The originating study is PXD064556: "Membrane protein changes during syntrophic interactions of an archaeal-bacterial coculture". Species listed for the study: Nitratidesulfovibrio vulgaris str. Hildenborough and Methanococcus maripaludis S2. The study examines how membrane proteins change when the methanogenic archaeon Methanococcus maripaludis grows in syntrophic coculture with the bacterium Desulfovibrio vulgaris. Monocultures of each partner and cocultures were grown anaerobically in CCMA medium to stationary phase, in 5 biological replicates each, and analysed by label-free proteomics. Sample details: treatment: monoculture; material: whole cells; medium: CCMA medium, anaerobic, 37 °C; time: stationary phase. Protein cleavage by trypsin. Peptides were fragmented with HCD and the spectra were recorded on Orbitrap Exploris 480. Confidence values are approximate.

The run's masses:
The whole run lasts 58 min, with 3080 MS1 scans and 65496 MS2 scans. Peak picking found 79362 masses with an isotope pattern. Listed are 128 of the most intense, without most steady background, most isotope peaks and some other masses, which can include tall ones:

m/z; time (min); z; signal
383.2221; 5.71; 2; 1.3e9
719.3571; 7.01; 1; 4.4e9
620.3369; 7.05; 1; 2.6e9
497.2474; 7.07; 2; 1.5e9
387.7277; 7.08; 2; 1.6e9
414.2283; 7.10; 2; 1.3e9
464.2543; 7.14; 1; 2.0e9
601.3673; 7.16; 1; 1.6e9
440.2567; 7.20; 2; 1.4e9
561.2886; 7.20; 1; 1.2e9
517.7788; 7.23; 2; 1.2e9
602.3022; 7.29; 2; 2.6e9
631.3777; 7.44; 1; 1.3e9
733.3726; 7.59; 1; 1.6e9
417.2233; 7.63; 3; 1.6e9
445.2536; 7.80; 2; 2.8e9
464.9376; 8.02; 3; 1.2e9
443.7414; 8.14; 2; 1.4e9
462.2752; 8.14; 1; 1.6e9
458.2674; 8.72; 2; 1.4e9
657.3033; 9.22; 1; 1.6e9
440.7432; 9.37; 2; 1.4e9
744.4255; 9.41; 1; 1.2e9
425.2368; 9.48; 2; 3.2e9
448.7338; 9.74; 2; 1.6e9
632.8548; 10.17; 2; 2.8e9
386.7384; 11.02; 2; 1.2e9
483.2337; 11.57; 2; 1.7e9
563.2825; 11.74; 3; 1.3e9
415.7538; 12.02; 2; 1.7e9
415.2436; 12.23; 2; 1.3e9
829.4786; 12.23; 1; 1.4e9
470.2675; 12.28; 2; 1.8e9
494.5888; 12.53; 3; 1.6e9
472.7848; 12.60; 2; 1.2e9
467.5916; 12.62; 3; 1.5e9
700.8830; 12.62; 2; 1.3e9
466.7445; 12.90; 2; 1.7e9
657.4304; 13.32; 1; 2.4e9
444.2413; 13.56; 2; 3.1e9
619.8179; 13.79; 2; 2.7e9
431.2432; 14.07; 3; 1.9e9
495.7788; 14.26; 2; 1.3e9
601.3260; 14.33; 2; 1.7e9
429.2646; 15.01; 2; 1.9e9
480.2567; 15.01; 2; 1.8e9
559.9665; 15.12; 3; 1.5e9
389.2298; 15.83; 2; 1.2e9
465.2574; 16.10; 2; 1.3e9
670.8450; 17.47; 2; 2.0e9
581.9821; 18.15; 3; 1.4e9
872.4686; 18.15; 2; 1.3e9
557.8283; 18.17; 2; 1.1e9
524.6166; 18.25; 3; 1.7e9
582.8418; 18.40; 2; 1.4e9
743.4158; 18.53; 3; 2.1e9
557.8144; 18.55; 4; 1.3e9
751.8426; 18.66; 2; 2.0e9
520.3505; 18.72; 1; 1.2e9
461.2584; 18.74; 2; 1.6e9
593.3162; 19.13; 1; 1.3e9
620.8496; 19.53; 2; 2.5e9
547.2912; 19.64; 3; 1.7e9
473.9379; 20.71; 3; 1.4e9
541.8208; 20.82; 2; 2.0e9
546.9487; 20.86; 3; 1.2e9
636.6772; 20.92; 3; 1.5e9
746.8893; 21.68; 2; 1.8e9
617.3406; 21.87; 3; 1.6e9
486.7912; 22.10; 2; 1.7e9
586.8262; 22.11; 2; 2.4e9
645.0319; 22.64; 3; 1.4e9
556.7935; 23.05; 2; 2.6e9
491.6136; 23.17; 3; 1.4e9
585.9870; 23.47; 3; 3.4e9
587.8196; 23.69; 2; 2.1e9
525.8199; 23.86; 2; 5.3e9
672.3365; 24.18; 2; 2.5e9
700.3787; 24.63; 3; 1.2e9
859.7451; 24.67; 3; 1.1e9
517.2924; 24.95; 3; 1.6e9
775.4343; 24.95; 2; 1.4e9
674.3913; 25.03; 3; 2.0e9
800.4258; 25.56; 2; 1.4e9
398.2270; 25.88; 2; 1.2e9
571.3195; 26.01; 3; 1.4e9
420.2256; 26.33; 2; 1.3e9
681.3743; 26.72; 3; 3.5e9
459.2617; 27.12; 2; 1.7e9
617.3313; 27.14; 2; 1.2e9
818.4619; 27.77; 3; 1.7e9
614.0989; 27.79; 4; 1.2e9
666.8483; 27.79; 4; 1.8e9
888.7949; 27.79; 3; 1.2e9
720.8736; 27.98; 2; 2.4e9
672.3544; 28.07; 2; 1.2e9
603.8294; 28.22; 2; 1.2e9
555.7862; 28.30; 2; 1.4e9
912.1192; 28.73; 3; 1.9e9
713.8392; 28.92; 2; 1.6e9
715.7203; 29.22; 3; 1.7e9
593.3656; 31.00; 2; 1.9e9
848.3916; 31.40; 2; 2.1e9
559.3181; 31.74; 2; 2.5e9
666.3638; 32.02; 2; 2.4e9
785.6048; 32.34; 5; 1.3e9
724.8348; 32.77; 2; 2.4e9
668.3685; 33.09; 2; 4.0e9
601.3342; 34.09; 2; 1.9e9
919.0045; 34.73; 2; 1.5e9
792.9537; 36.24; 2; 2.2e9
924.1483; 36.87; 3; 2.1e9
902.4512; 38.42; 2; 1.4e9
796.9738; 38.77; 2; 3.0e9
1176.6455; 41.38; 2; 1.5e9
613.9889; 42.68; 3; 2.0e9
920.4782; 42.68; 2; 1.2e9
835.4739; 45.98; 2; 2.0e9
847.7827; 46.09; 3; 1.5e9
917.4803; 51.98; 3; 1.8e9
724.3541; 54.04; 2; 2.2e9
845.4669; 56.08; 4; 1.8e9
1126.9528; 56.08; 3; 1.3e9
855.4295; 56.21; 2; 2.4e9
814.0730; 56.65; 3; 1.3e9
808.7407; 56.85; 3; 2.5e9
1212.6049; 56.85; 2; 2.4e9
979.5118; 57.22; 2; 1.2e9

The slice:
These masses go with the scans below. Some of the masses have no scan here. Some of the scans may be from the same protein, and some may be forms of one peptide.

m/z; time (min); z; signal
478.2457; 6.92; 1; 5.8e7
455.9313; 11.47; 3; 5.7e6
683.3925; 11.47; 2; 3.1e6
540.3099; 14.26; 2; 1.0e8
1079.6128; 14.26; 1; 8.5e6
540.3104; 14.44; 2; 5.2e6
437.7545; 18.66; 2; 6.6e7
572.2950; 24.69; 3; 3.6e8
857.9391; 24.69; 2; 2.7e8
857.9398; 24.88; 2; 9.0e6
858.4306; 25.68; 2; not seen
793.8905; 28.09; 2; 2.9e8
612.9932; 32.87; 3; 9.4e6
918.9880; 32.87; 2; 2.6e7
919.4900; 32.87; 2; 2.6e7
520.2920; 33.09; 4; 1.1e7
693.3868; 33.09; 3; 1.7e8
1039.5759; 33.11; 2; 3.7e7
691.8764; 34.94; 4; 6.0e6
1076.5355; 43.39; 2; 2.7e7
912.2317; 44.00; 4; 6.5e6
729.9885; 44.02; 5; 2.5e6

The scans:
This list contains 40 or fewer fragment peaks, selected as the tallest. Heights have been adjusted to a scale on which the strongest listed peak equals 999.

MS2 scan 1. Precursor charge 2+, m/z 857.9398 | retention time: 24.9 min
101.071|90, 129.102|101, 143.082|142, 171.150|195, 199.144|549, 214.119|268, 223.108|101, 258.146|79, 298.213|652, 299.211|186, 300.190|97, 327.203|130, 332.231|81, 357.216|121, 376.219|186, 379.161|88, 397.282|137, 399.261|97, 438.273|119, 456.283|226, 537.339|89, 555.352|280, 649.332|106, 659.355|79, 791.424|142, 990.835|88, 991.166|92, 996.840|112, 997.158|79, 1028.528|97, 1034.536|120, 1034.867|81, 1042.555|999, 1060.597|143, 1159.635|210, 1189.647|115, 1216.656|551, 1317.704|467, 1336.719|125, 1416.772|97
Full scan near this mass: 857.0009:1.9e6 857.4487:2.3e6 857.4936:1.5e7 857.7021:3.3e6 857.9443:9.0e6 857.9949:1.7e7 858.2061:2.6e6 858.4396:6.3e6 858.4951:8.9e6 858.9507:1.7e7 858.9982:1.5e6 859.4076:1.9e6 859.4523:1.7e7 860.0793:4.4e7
Call: SYQFETESNALIGKK, 90%
Ions assigned: 101.071 -> immonium Q; 129.102 -> y1-H2O; 223.108 -> a2; 332.231 -> y3; 379.161 -> b3; 1060.597 -> y10; 1189.647 -> y11; 1336.719 -> y12

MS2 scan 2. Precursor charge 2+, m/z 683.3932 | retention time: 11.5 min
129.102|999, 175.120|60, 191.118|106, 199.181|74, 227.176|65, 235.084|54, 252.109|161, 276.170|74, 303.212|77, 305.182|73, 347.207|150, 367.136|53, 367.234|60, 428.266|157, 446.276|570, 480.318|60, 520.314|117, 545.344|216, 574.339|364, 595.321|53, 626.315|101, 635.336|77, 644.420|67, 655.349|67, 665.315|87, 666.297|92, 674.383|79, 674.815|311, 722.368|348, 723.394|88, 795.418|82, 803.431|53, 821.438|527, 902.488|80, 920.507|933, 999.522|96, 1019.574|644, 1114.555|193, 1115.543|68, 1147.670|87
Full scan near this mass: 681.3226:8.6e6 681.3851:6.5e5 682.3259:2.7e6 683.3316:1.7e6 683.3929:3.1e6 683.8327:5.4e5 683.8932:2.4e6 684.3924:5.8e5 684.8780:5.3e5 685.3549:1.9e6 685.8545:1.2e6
Call: AFKVVVSDSKTGK, 99%
Ions assigned: 129.102 -> y1-H2O; 191.118 -> a2; 276.170 -> FK internal; 305.182 -> y3; 347.207 -> b3; 428.266 -> b4-H2O; 446.276 -> b4; 520.314 -> y5; 545.344 -> b5; 574.339 -> y11²⁺; 635.336 -> y6; 644.420 -> b6; 674.383 -> parent-H2O²⁺; 722.368 -> y7; 803.431 -> y8-H2O; 821.438 -> y8; 902.488 -> y9-H2O; 920.507 -> y9; 1019.574 -> y10; 1147.670 -> y11

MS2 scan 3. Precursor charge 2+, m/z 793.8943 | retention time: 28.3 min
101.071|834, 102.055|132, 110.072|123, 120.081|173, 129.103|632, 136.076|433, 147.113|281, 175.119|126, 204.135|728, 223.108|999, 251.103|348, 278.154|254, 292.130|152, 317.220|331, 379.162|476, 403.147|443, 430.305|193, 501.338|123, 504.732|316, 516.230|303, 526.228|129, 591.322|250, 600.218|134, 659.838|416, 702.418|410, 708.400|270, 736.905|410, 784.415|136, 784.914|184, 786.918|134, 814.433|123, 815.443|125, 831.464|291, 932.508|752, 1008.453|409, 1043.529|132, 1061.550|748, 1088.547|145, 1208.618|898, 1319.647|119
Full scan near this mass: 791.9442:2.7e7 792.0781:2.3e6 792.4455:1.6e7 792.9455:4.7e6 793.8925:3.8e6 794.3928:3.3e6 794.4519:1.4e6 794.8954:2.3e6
Compared with scan 1, this peptide measures about 128.09 Da lighter. The peaks in common include that scan's b3. Shifted by that mass: scan 1's y3 to 204.135 (y2 here), y10 to 932.508 (y9 here), y11 to 1061.550 (y10 here), y12 to 1208.618 (y11 here).
Call: SYQFETESNALIGK, 99%
Ions assigned: 101.071 -> immonium Q; 102.055 -> immonium E; 120.081 -> immonium F; 129.103 -> y1-H2O; 136.076 -> immonium Y; 147.113 -> y1; 204.135 -> y2; 223.108 -> a2; 251.103 -> b2; 292.130 -> YQ internal; 317.220 -> y3; 379.162 -> b3; 430.305 -> y4; 501.338 -> y5; 526.228 -> b4; 659.838 -> y12-H2O²⁺; 702.418 -> y7; 814.433 -> y8-NH3; 815.443 -> y8-NH3 13C; 831.464 -> y8; 932.508 -> y9; 1061.550 -> y10; 1208.618 -> y11; 1319.647 -> y12-NH3

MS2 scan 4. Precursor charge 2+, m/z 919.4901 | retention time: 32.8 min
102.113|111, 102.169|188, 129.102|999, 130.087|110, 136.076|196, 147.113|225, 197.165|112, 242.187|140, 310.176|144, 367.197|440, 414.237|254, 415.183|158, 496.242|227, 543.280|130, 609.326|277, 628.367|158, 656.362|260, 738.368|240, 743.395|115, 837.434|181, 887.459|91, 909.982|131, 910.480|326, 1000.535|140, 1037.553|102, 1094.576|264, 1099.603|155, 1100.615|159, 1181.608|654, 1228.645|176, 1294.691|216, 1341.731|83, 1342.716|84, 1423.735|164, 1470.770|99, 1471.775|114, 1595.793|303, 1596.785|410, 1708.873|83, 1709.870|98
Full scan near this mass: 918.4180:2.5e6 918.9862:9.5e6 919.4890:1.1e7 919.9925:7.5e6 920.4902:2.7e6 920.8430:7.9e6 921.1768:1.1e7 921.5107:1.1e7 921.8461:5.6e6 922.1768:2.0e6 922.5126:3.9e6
Call: KIGDEISGSIVELEGYK picked at isotope +1, 99%
Ions assigned: 129.102 -> y1-H2O; 130.087 -> y1-NH3; 136.076 -> immonium Y; 147.113 -> y1; 242.187 -> b2; 310.176 -> y2; 367.197 -> y3; 414.237 -> b4; 415.183 -> IGDE internal; 496.242 -> y4; 543.280 -> b5; 609.326 -> y5; 628.367 -> a6; 656.362 -> b6; 738.368 -> y6; 743.395 -> b7; 837.434 -> y7; 909.982 -> parent-H2O²⁺; 910.480 -> parent-NH3²⁺; 1000.535 -> b10; 1037.553 -> y9; 1094.576 -> y10; 1099.603 -> b11; 1100.615 -> b11 13C; 1181.608 -> y11; 1228.645 -> b12; 1294.691 -> y12; 1341.731 -> b13; 1423.735 -> y13; 1470.770 -> b14; 1471.775 -> b14 13C; 1595.793 -> y15; 1596.785 -> y15 13C; 1708.873 -> y16; 1709.870 -> y16 13C

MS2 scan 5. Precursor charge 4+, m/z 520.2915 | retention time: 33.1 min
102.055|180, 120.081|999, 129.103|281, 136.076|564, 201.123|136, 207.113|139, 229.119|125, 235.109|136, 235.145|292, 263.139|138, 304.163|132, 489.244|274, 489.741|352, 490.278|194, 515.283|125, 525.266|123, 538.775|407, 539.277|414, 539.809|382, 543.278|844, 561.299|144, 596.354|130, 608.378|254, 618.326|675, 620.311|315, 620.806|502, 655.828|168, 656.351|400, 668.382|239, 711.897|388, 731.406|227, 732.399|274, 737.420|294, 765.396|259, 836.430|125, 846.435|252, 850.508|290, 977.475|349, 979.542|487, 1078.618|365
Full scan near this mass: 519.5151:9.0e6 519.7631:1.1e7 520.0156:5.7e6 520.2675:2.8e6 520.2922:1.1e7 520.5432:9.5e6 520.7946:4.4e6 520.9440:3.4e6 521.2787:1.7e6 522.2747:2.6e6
Call: KIGDEISGSIVELEGYKLK, 99%
Ions assigned: 102.055 -> immonium E; 129.103 -> y1-H2O; 136.076 -> immonium Y; 201.123 -> IS internal; 229.119 -> VE internal; 263.139 -> b5-H2O²⁺; 490.278 -> y8²⁺; 515.283 -> a5; 525.266 -> b5-H2O; 539.809 -> y9²⁺; 543.278 -> b5; 596.354 -> y10²⁺; 608.378 -> y5; 668.382 -> y12²⁺; 711.897 -> y13²⁺; 737.420 -> y6; 850.508 -> y7; 979.542 -> y8; 1078.618 -> y9

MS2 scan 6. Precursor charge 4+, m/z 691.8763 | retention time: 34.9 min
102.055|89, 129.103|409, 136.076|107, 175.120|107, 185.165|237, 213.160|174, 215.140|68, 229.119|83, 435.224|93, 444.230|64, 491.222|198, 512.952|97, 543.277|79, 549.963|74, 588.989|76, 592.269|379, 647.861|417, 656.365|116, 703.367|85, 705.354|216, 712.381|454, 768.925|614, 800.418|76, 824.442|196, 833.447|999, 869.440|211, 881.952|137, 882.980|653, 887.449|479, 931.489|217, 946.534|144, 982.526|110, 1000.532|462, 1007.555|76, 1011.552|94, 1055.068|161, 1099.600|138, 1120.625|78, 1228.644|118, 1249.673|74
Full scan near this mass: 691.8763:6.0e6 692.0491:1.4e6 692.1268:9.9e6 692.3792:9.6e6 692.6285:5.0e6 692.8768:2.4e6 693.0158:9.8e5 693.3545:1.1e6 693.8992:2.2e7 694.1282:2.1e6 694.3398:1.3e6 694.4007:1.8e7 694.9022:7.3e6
Compared with scan 5, the neutral mass is about 686.34 Da heavier. The peaks in common include scan 5's b5. Shifted by that mass, divided by the ion's charge: scan 5's y9²⁺ to 882.980 (y16²⁺ here), y12²⁺ to 1011.552 (y19²⁺ here), y13²⁺ to 1055.068 (y20²⁺ here).
Call: KIGDEISGSIVELEGYKLKITGGSDR, 99%
Ions assigned: 102.055 -> immonium E; 136.076 -> immonium Y; 175.120 -> y1; 185.165 -> IV-CO internal; 213.160 -> IV internal; 215.140 -> IT internal; 229.119 -> VE internal; 435.224 -> b9-H2O²⁺; 444.230 -> b9²⁺; 491.222 -> y5; 512.952 -> y14³⁺; 543.277 -> b5; 588.989 -> y16³⁺; 592.269 -> y6; 647.861 -> y12²⁺; 656.365 -> b6; 705.354 -> y7; 712.381 -> y13²⁺; 768.925 -> y14²⁺; 800.418 -> b8; 824.442 -> y15-H2O²⁺; 833.447 -> y8; 869.440 -> b9-H2O; 882.980 -> y16²⁺; 887.449 -> b9; 946.534 -> y9; 982.526 -> b10-H2O; 1000.532 -> b10; 1011.552 -> y19²⁺; 1055.068 -> y20²⁺; 1099.600 -> b11; 1228.644 -> b12

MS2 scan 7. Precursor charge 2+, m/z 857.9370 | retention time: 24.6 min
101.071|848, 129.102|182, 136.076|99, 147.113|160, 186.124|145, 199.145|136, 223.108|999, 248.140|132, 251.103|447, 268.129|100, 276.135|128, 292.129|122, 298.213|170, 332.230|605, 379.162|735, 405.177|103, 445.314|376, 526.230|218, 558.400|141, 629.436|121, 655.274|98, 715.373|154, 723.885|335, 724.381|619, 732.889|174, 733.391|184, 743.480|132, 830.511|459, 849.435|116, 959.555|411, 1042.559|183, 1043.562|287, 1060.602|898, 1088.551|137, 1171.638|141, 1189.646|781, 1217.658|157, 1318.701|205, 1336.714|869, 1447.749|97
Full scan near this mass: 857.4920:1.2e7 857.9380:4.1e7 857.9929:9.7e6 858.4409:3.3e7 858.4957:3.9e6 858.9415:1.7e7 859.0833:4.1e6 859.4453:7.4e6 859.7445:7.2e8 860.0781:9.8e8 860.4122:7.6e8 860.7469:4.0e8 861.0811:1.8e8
The same precursor as scan 1 and at about the same time. The peaks in common include that scan's b3, y3, y10, y11 and y12.
Call: SYQFETESNALIGKK, 99%
Ions assigned: 101.071 -> immonium Q; 129.102 -> y1-H2O; 136.076 -> immonium Y; 147.113 -> y1; 186.124 -> GK internal; 223.108 -> a2; 248.140 -> QF-CO internal; 251.103 -> b2; 276.135 -> QF internal; 292.129 -> YQ internal; 298.213 -> ALI internal; 332.230 -> y3; 379.162 -> b3; 405.177 -> QFE internal; 445.314 -> y4; 526.230 -> b4; 558.400 -> y5; 629.436 -> y6; 655.274 -> b5; 723.885 -> y13-H2O²⁺; 724.381 -> y13-NH3²⁺; 732.889 -> y13²⁺; 733.391 -> y13²⁺ 13C; 743.480 -> y7; 830.511 -> y8; 959.555 -> y9; 1060.602 -> y10; 1171.638 -> y11-H2O; 1189.646 -> y11; 1318.701 -> y12-H2O; 1336.714 -> y12; 1447.749 -> y13-NH3

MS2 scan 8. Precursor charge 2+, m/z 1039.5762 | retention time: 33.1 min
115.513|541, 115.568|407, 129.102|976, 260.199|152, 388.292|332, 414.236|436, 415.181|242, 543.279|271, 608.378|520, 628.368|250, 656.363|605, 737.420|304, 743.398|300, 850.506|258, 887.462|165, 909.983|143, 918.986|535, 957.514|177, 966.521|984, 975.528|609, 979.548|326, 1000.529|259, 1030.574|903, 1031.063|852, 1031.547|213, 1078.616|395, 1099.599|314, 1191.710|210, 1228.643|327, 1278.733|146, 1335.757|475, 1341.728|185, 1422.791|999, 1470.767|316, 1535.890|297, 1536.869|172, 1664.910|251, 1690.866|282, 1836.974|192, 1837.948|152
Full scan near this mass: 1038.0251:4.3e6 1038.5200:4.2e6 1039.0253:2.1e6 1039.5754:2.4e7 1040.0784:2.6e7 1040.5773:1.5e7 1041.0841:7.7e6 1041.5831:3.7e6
The same neutral mass as scan 5, in a different charge state and at about the same time. Recurring here: that scan's b5, y5, y6, y7, y8 and y9.
Call: KIGDEISGSIVELEGYKLK, 99%
Ions assigned: 129.102 -> y1-H2O; 260.199 -> y2; 388.292 -> y3; 414.236 -> b4; 415.181 -> IGDE internal; 543.279 -> b5; 608.378 -> y5; 628.368 -> a6; 656.363 -> b6; 737.420 -> y6; 743.398 -> b7; 850.506 -> y7; 909.983 -> b17²⁺; 918.986 -> y17²⁺; 957.514 -> b18-H2O²⁺; 966.521 -> b18²⁺; 975.528 -> y18²⁺; 979.548 -> y8; 1000.529 -> b10; 1030.574 -> parent-H2O²⁺; 1031.063 -> parent-NH3²⁺; 1078.616 -> y9; 1099.599 -> b11; 1191.710 -> y10; 1228.643 -> b12; 1278.733 -> y11; 1335.757 -> y12; 1341.728 -> b13; 1422.791 -> y13; 1470.767 -> b14; 1664.910 -> y15; 1690.866 -> b16; 1836.974 -> y17

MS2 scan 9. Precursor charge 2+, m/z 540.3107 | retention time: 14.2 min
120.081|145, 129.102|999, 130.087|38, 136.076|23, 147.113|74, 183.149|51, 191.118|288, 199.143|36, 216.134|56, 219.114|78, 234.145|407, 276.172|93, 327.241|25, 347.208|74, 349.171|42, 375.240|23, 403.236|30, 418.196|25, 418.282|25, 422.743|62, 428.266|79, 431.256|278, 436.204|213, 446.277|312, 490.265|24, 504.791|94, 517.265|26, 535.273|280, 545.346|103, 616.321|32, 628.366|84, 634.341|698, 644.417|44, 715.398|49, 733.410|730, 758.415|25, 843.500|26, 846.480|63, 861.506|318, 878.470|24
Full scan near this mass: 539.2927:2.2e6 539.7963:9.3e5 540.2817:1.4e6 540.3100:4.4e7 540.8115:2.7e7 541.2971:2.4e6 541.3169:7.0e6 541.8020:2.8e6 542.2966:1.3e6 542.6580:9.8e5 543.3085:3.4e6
Compared with scan 2, the neutral mass is about 286.16 Da lighter. Recurring here: scan 2's b3, b4, b5 and b6. Shifted by that mass: that scan's y5 to 234.145 (y2 here), y6 to 349.171 (y3 here), y7 to 436.204 (y4 here), y8 to 535.273 (y5 here), y9 to 634.341 (y6 here).
Call: AFKVVVSDSK, 99%
Ions assigned: 120.081 -> immonium F; 129.102 -> y1-H2O; 130.087 -> y1-NH3; 147.113 -> y1; 191.118 -> a2; 199.143 -> VV internal; 216.134 -> y2-H2O; 219.114 -> b2; 234.145 -> y2; 276.172 -> FK internal; 327.241 -> KVV internal; 347.208 -> b3; 349.171 -> y3; 375.240 -> FKV internal; 418.196 -> y4-H2O; 418.282 -> a4; 422.743 -> y8-NH3²⁺; 428.266 -> b4-H2O; 431.256 -> y8²⁺; 436.204 -> y4; 446.277 -> b4; 504.791 -> y9²⁺; 517.265 -> y5-H2O; 535.273 -> y5; 545.346 -> b5; 634.341 -> y6; 644.417 -> b6; 715.398 -> y7-H2O; 733.410 -> y7; 843.500 -> y8-H2O; 846.480 -> b8; 861.506 -> y8

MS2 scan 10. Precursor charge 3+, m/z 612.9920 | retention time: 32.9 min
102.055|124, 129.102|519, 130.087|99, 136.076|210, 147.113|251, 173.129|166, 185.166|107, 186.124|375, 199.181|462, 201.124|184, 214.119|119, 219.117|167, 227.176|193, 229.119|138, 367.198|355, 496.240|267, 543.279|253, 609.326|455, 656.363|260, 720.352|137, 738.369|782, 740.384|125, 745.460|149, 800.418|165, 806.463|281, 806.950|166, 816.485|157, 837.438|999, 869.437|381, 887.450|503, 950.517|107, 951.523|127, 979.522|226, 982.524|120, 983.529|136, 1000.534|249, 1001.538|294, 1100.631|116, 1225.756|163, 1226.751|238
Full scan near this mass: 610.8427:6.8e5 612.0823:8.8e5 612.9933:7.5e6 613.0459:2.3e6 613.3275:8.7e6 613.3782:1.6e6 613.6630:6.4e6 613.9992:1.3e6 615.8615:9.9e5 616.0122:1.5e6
Against scan 5, this peptide measures about 241.18 Da lighter. The peaks in common include that scan's b5. Shifted by that mass: scan 5's y5 to 367.198 (y3 here), y6 to 496.240 (y4 here), y7 to 609.326 (y5 here), y8 to 738.369 (y6 here), y9 to 837.438 (y7 here).
Call: KIGDEISGSIVELEGYK, 99%
Ions assigned: 102.055 -> immonium E; 129.102 -> y1-H2O; 130.087 -> y1-NH3; 136.076 -> immonium Y; 147.113 -> y1; 173.129 -> IS-CO internal; 201.124 -> IS internal; 229.119 -> VE internal; 367.198 -> y3; 496.240 -> y4; 543.279 -> b5; 609.326 -> y5; 656.363 -> b6; 720.352 -> y6-H2O; 738.369 -> y6; 800.418 -> b8; 837.438 -> y7; 869.437 -> b9-H2O; 887.450 -> b9; 950.517 -> y8; 951.523 -> y8 13C; 982.524 -> b10-H2O; 983.529 -> b10-H2O 13C; 1000.534 -> b10; 1001.538 -> b10 13C

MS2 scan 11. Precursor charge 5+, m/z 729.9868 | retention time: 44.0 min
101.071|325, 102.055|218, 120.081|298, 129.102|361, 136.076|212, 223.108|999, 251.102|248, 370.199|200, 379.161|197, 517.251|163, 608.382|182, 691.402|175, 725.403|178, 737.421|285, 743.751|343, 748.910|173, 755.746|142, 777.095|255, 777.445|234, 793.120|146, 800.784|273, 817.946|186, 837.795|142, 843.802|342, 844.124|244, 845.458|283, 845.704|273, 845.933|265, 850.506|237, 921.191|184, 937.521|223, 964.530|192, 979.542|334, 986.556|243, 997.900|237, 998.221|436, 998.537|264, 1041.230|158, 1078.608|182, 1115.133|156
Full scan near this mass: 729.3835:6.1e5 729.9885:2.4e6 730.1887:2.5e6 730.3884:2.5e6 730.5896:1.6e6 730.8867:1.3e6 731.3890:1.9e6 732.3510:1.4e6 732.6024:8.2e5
Compared with scan 8, the neutral mass is about 1567.76 Da heavier. Shared peaks include scan 8's y5, y6, y7, y8 and y9.
Call: SYQFETESNALIGKKIGDEISGSIVELEGYKLK, 90%
Ions assigned: 101.071 -> immonium Q; 102.055 -> immonium E; 120.081 -> immonium F; 129.102 -> y1-H2O; 136.076 -> immonium Y; 223.108 -> a2; 251.102 -> b2; 379.161 -> b3; 608.382 -> y5; 737.421 -> y6; 850.506 -> y7; 921.191 -> y26³⁺; 979.542 -> y8; 997.900 -> y28³⁺; 1078.608 -> y9

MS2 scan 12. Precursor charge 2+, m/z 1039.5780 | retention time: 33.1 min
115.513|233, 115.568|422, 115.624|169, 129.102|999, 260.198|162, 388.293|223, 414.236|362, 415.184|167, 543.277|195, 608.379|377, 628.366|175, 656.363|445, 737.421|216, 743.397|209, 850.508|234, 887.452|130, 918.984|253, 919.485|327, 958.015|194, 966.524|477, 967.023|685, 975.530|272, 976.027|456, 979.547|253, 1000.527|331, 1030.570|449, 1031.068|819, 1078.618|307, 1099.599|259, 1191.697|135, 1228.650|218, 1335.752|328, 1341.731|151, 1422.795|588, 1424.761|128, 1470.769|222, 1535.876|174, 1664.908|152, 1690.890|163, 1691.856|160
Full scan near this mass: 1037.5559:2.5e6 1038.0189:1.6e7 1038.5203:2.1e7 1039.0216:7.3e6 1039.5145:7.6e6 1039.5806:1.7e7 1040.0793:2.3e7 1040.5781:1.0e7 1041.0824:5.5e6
Same precursor as scan 8 and at about the same time. Recurring here: that scan's y8, y9, y10, y12, y13, y15, y17²⁺ and y18²⁺.
Call: KIGDEISGSIVELEGYKLK, 99%
Ions assigned: 129.102 -> y1-H2O; 260.198 -> y2; 388.293 -> y3; 414.236 -> b4; 415.184 -> IGDE internal; 543.277 -> b5; 608.379 -> y5; 628.366 -> a6; 656.363 -> b6; 737.421 -> y6; 743.397 -> b7; 850.508 -> y7; 887.452 -> b9; 918.984 -> y17²⁺; 919.485 -> y17²⁺ 13C; 958.015 -> b18-NH3²⁺; 966.524 -> b18²⁺; 967.023 -> y18-NH3²⁺; 975.530 -> y18²⁺; 976.027 -> y18²⁺ 13C; 979.547 -> y8; 1000.527 -> b10; 1030.570 -> parent-H2O²⁺; 1031.068 -> parent-NH3²⁺; 1078.618 -> y9; 1099.599 -> b11; 1191.697 -> y10; 1228.650 -> b12; 1335.752 -> y12; 1341.731 -> b13; 1422.795 -> y13; 1470.769 -> b14; 1535.876 -> y14; 1664.908 -> y15

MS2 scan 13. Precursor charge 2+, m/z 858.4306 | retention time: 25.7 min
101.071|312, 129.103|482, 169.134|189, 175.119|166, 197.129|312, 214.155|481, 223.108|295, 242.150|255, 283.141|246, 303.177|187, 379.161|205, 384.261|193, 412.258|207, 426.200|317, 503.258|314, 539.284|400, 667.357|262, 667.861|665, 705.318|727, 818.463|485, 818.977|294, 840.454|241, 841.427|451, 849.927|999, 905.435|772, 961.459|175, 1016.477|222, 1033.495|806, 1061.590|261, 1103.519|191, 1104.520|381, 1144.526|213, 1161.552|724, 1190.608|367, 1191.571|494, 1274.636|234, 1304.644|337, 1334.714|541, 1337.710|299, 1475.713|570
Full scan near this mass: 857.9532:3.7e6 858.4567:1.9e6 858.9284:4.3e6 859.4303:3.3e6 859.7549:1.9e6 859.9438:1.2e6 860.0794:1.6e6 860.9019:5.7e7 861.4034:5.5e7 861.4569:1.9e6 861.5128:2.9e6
Call: SYQFETESN(deam)ALIGKK, 35%
Ions assigned: 101.071 -> immonium Q; 129.103 -> y1-H2O; 223.108 -> a2; 379.161 -> b3; 849.927 -> parent-NH3²⁺; 1061.590 -> y10; 1190.608 -> y11; 1337.710 -> y12

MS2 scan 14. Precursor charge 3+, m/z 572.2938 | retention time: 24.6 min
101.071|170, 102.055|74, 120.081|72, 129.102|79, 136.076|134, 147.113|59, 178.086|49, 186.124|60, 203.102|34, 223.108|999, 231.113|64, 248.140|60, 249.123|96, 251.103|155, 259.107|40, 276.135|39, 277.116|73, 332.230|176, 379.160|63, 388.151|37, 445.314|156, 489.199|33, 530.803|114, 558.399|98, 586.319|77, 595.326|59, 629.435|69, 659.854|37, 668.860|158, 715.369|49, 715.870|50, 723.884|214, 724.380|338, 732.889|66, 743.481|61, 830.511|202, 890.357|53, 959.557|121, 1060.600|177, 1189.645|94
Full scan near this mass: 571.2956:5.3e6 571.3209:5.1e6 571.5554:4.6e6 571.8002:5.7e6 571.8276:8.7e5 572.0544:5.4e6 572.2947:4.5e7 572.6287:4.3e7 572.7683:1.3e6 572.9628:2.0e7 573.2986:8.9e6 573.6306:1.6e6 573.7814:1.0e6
The same neutral mass as scan 7, at another charge and at about the same time. Recurring here: scan 7's y5, y6, y7, y8, y9, y10, y11 and y13²⁺.
Call: SYQFETESNALIGKK, 99%
Ions assigned: 101.071 -> immonium Q; 102.055 -> immonium E; 120.081 -> immonium F; 129.102 -> y1-H2O; 136.076 -> immonium Y; 147.113 -> y1; 186.124 -> GK internal; 223.108 -> a2; 248.140 -> QF-CO internal; 249.123 -> FE-CO internal; 251.103 -> b2; 259.107 -> FE-H2O internal; 276.135 -> QF internal; 277.116 -> FE internal; 332.230 -> y3; 379.160 -> b3; 445.314 -> y4; 530.803 -> y10²⁺; 558.399 -> y5; 586.319 -> y11-H2O²⁺; 595.326 -> y11²⁺; 629.435 -> y6; 659.854 -> y12-H2O²⁺; 668.860 -> y12²⁺; 723.884 -> y13-H2O²⁺; 724.380 -> y13-NH3²⁺; 732.889 -> y13²⁺; 743.481 -> y7; 830.511 -> y8; 959.557 -> y9; 1060.600 -> y10; 1189.645 -> y11

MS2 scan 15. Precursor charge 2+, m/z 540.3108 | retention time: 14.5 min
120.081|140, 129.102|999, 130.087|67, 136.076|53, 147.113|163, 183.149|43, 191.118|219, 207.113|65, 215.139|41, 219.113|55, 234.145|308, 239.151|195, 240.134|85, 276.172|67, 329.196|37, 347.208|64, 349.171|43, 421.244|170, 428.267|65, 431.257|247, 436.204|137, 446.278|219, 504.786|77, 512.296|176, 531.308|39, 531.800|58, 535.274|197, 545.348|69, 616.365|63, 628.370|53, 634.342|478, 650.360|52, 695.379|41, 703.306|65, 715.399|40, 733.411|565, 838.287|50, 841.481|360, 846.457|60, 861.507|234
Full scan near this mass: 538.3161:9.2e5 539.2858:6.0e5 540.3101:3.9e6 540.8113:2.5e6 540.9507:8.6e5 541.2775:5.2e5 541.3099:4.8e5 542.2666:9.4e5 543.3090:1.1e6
The same precursor as scan 9 and at about the same time. The peaks in common include that scan's y3, y4, y5, y6, y7, y8, y8²⁺ and y9²⁺.
Call: AFKVVVSDSK, 99%
Ions assigned: 120.081 -> immonium F; 129.102 -> y1-H2O; 130.087 -> y1-NH3; 147.113 -> y1; 191.118 -> a2; 219.113 -> b2; 234.145 -> y2; 276.172 -> FK internal; 329.196 -> b3-H2O; 347.208 -> b3; 349.171 -> y3; 428.267 -> b4-H2O; 431.257 -> y8²⁺; 436.204 -> y4; 446.278 -> b4; 504.786 -> y9²⁺; 531.308 -> parent-H2O²⁺; 531.800 -> parent-NH3²⁺; 535.274 -> y5; 545.348 -> b5; 634.342 -> y6; 715.399 -> y7-H2O; 733.411 -> y7; 861.507 -> y8

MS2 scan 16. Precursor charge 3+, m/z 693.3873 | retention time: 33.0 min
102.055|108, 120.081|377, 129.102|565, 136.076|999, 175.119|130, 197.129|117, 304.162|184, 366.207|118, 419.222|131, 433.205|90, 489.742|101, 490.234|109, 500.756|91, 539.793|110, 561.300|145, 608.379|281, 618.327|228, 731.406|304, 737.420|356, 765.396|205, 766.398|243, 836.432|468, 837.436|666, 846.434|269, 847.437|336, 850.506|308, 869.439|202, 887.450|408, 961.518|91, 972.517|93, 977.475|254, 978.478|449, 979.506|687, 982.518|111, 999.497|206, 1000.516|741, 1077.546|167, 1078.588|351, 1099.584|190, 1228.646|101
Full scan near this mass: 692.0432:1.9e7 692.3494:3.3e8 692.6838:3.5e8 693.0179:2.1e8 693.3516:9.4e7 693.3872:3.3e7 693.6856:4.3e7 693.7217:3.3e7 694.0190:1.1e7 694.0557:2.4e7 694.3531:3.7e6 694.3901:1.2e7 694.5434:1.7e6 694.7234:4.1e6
Same neutral mass as scan 12, at another charge and at about the same time. Shared peaks include scan 12's b9, b12, y5, y6 and y7.
Call: KIGDEISGSIVELEGYKLK, 90%
Ions assigned: 102.055 -> immonium E; 129.102 -> y1-H2O; 136.076 -> immonium Y; 608.379 -> y5; 737.420 -> y6; 850.506 -> y7; 869.439 -> b9-H2O; 887.450 -> b9; 982.518 -> b10-H2O; 1228.646 -> b12

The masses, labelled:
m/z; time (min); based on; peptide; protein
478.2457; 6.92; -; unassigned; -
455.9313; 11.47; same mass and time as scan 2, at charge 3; AFKVVVSDSKTGK; rps6e
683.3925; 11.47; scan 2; AFKVVVSDSKTGK; rps6e
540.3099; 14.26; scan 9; AFKVVVSDSK; rps6e
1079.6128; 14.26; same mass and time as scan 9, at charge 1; AFKVVVSDSK; rps6e
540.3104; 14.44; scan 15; AFKVVVSDSK; rps6e
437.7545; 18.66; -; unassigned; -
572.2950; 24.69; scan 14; SYQFETESNALIGKK; rps6e
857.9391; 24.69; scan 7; SYQFETESNALIGKK; rps6e
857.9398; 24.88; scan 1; SYQFETESNALIGKK; rps6e
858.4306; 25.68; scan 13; SYQFETESN(deam)ALIGKK (only a guess); rps6e, if the peptide is right
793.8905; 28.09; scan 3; SYQFETESNALIGK; rps6e
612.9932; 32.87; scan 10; KIGDEISGSIVELEGYK; rps6e
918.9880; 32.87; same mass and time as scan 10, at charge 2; KIGDEISGSIVELEGYK; rps6e
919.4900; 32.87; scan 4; KIGDEISGSIVELEGYK picked at isotope +1; rps6e
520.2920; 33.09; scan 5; KIGDEISGSIVELEGYKLK; rps6e
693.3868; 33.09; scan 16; KIGDEISGSIVELEGYKLK; rps6e
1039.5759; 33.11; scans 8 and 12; KIGDEISGSIVELEGYKLK; rps6e
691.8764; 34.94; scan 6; KIGDEISGSIVELEGYKLKITGGSDR; rps6e
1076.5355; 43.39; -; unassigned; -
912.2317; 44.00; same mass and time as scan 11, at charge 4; SYQFETESNALIGKKIGDEISGSIVELEGYKLK; rps6e
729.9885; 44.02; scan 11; SYQFETESNALIGKKIGDEISGSIVELEGYKLK; rps6e

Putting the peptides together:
- Scans 1, 2, 3, 4, 5, 6, 7, 8, 9, 10, 11, 12, 14, 15 and 16: 8 peptides of Small ribosomal subunit protein eS6 (rps6e, Q6LXY7). These scans cover residues 2-54 of its 124 residues. Scan 13 may belong here too.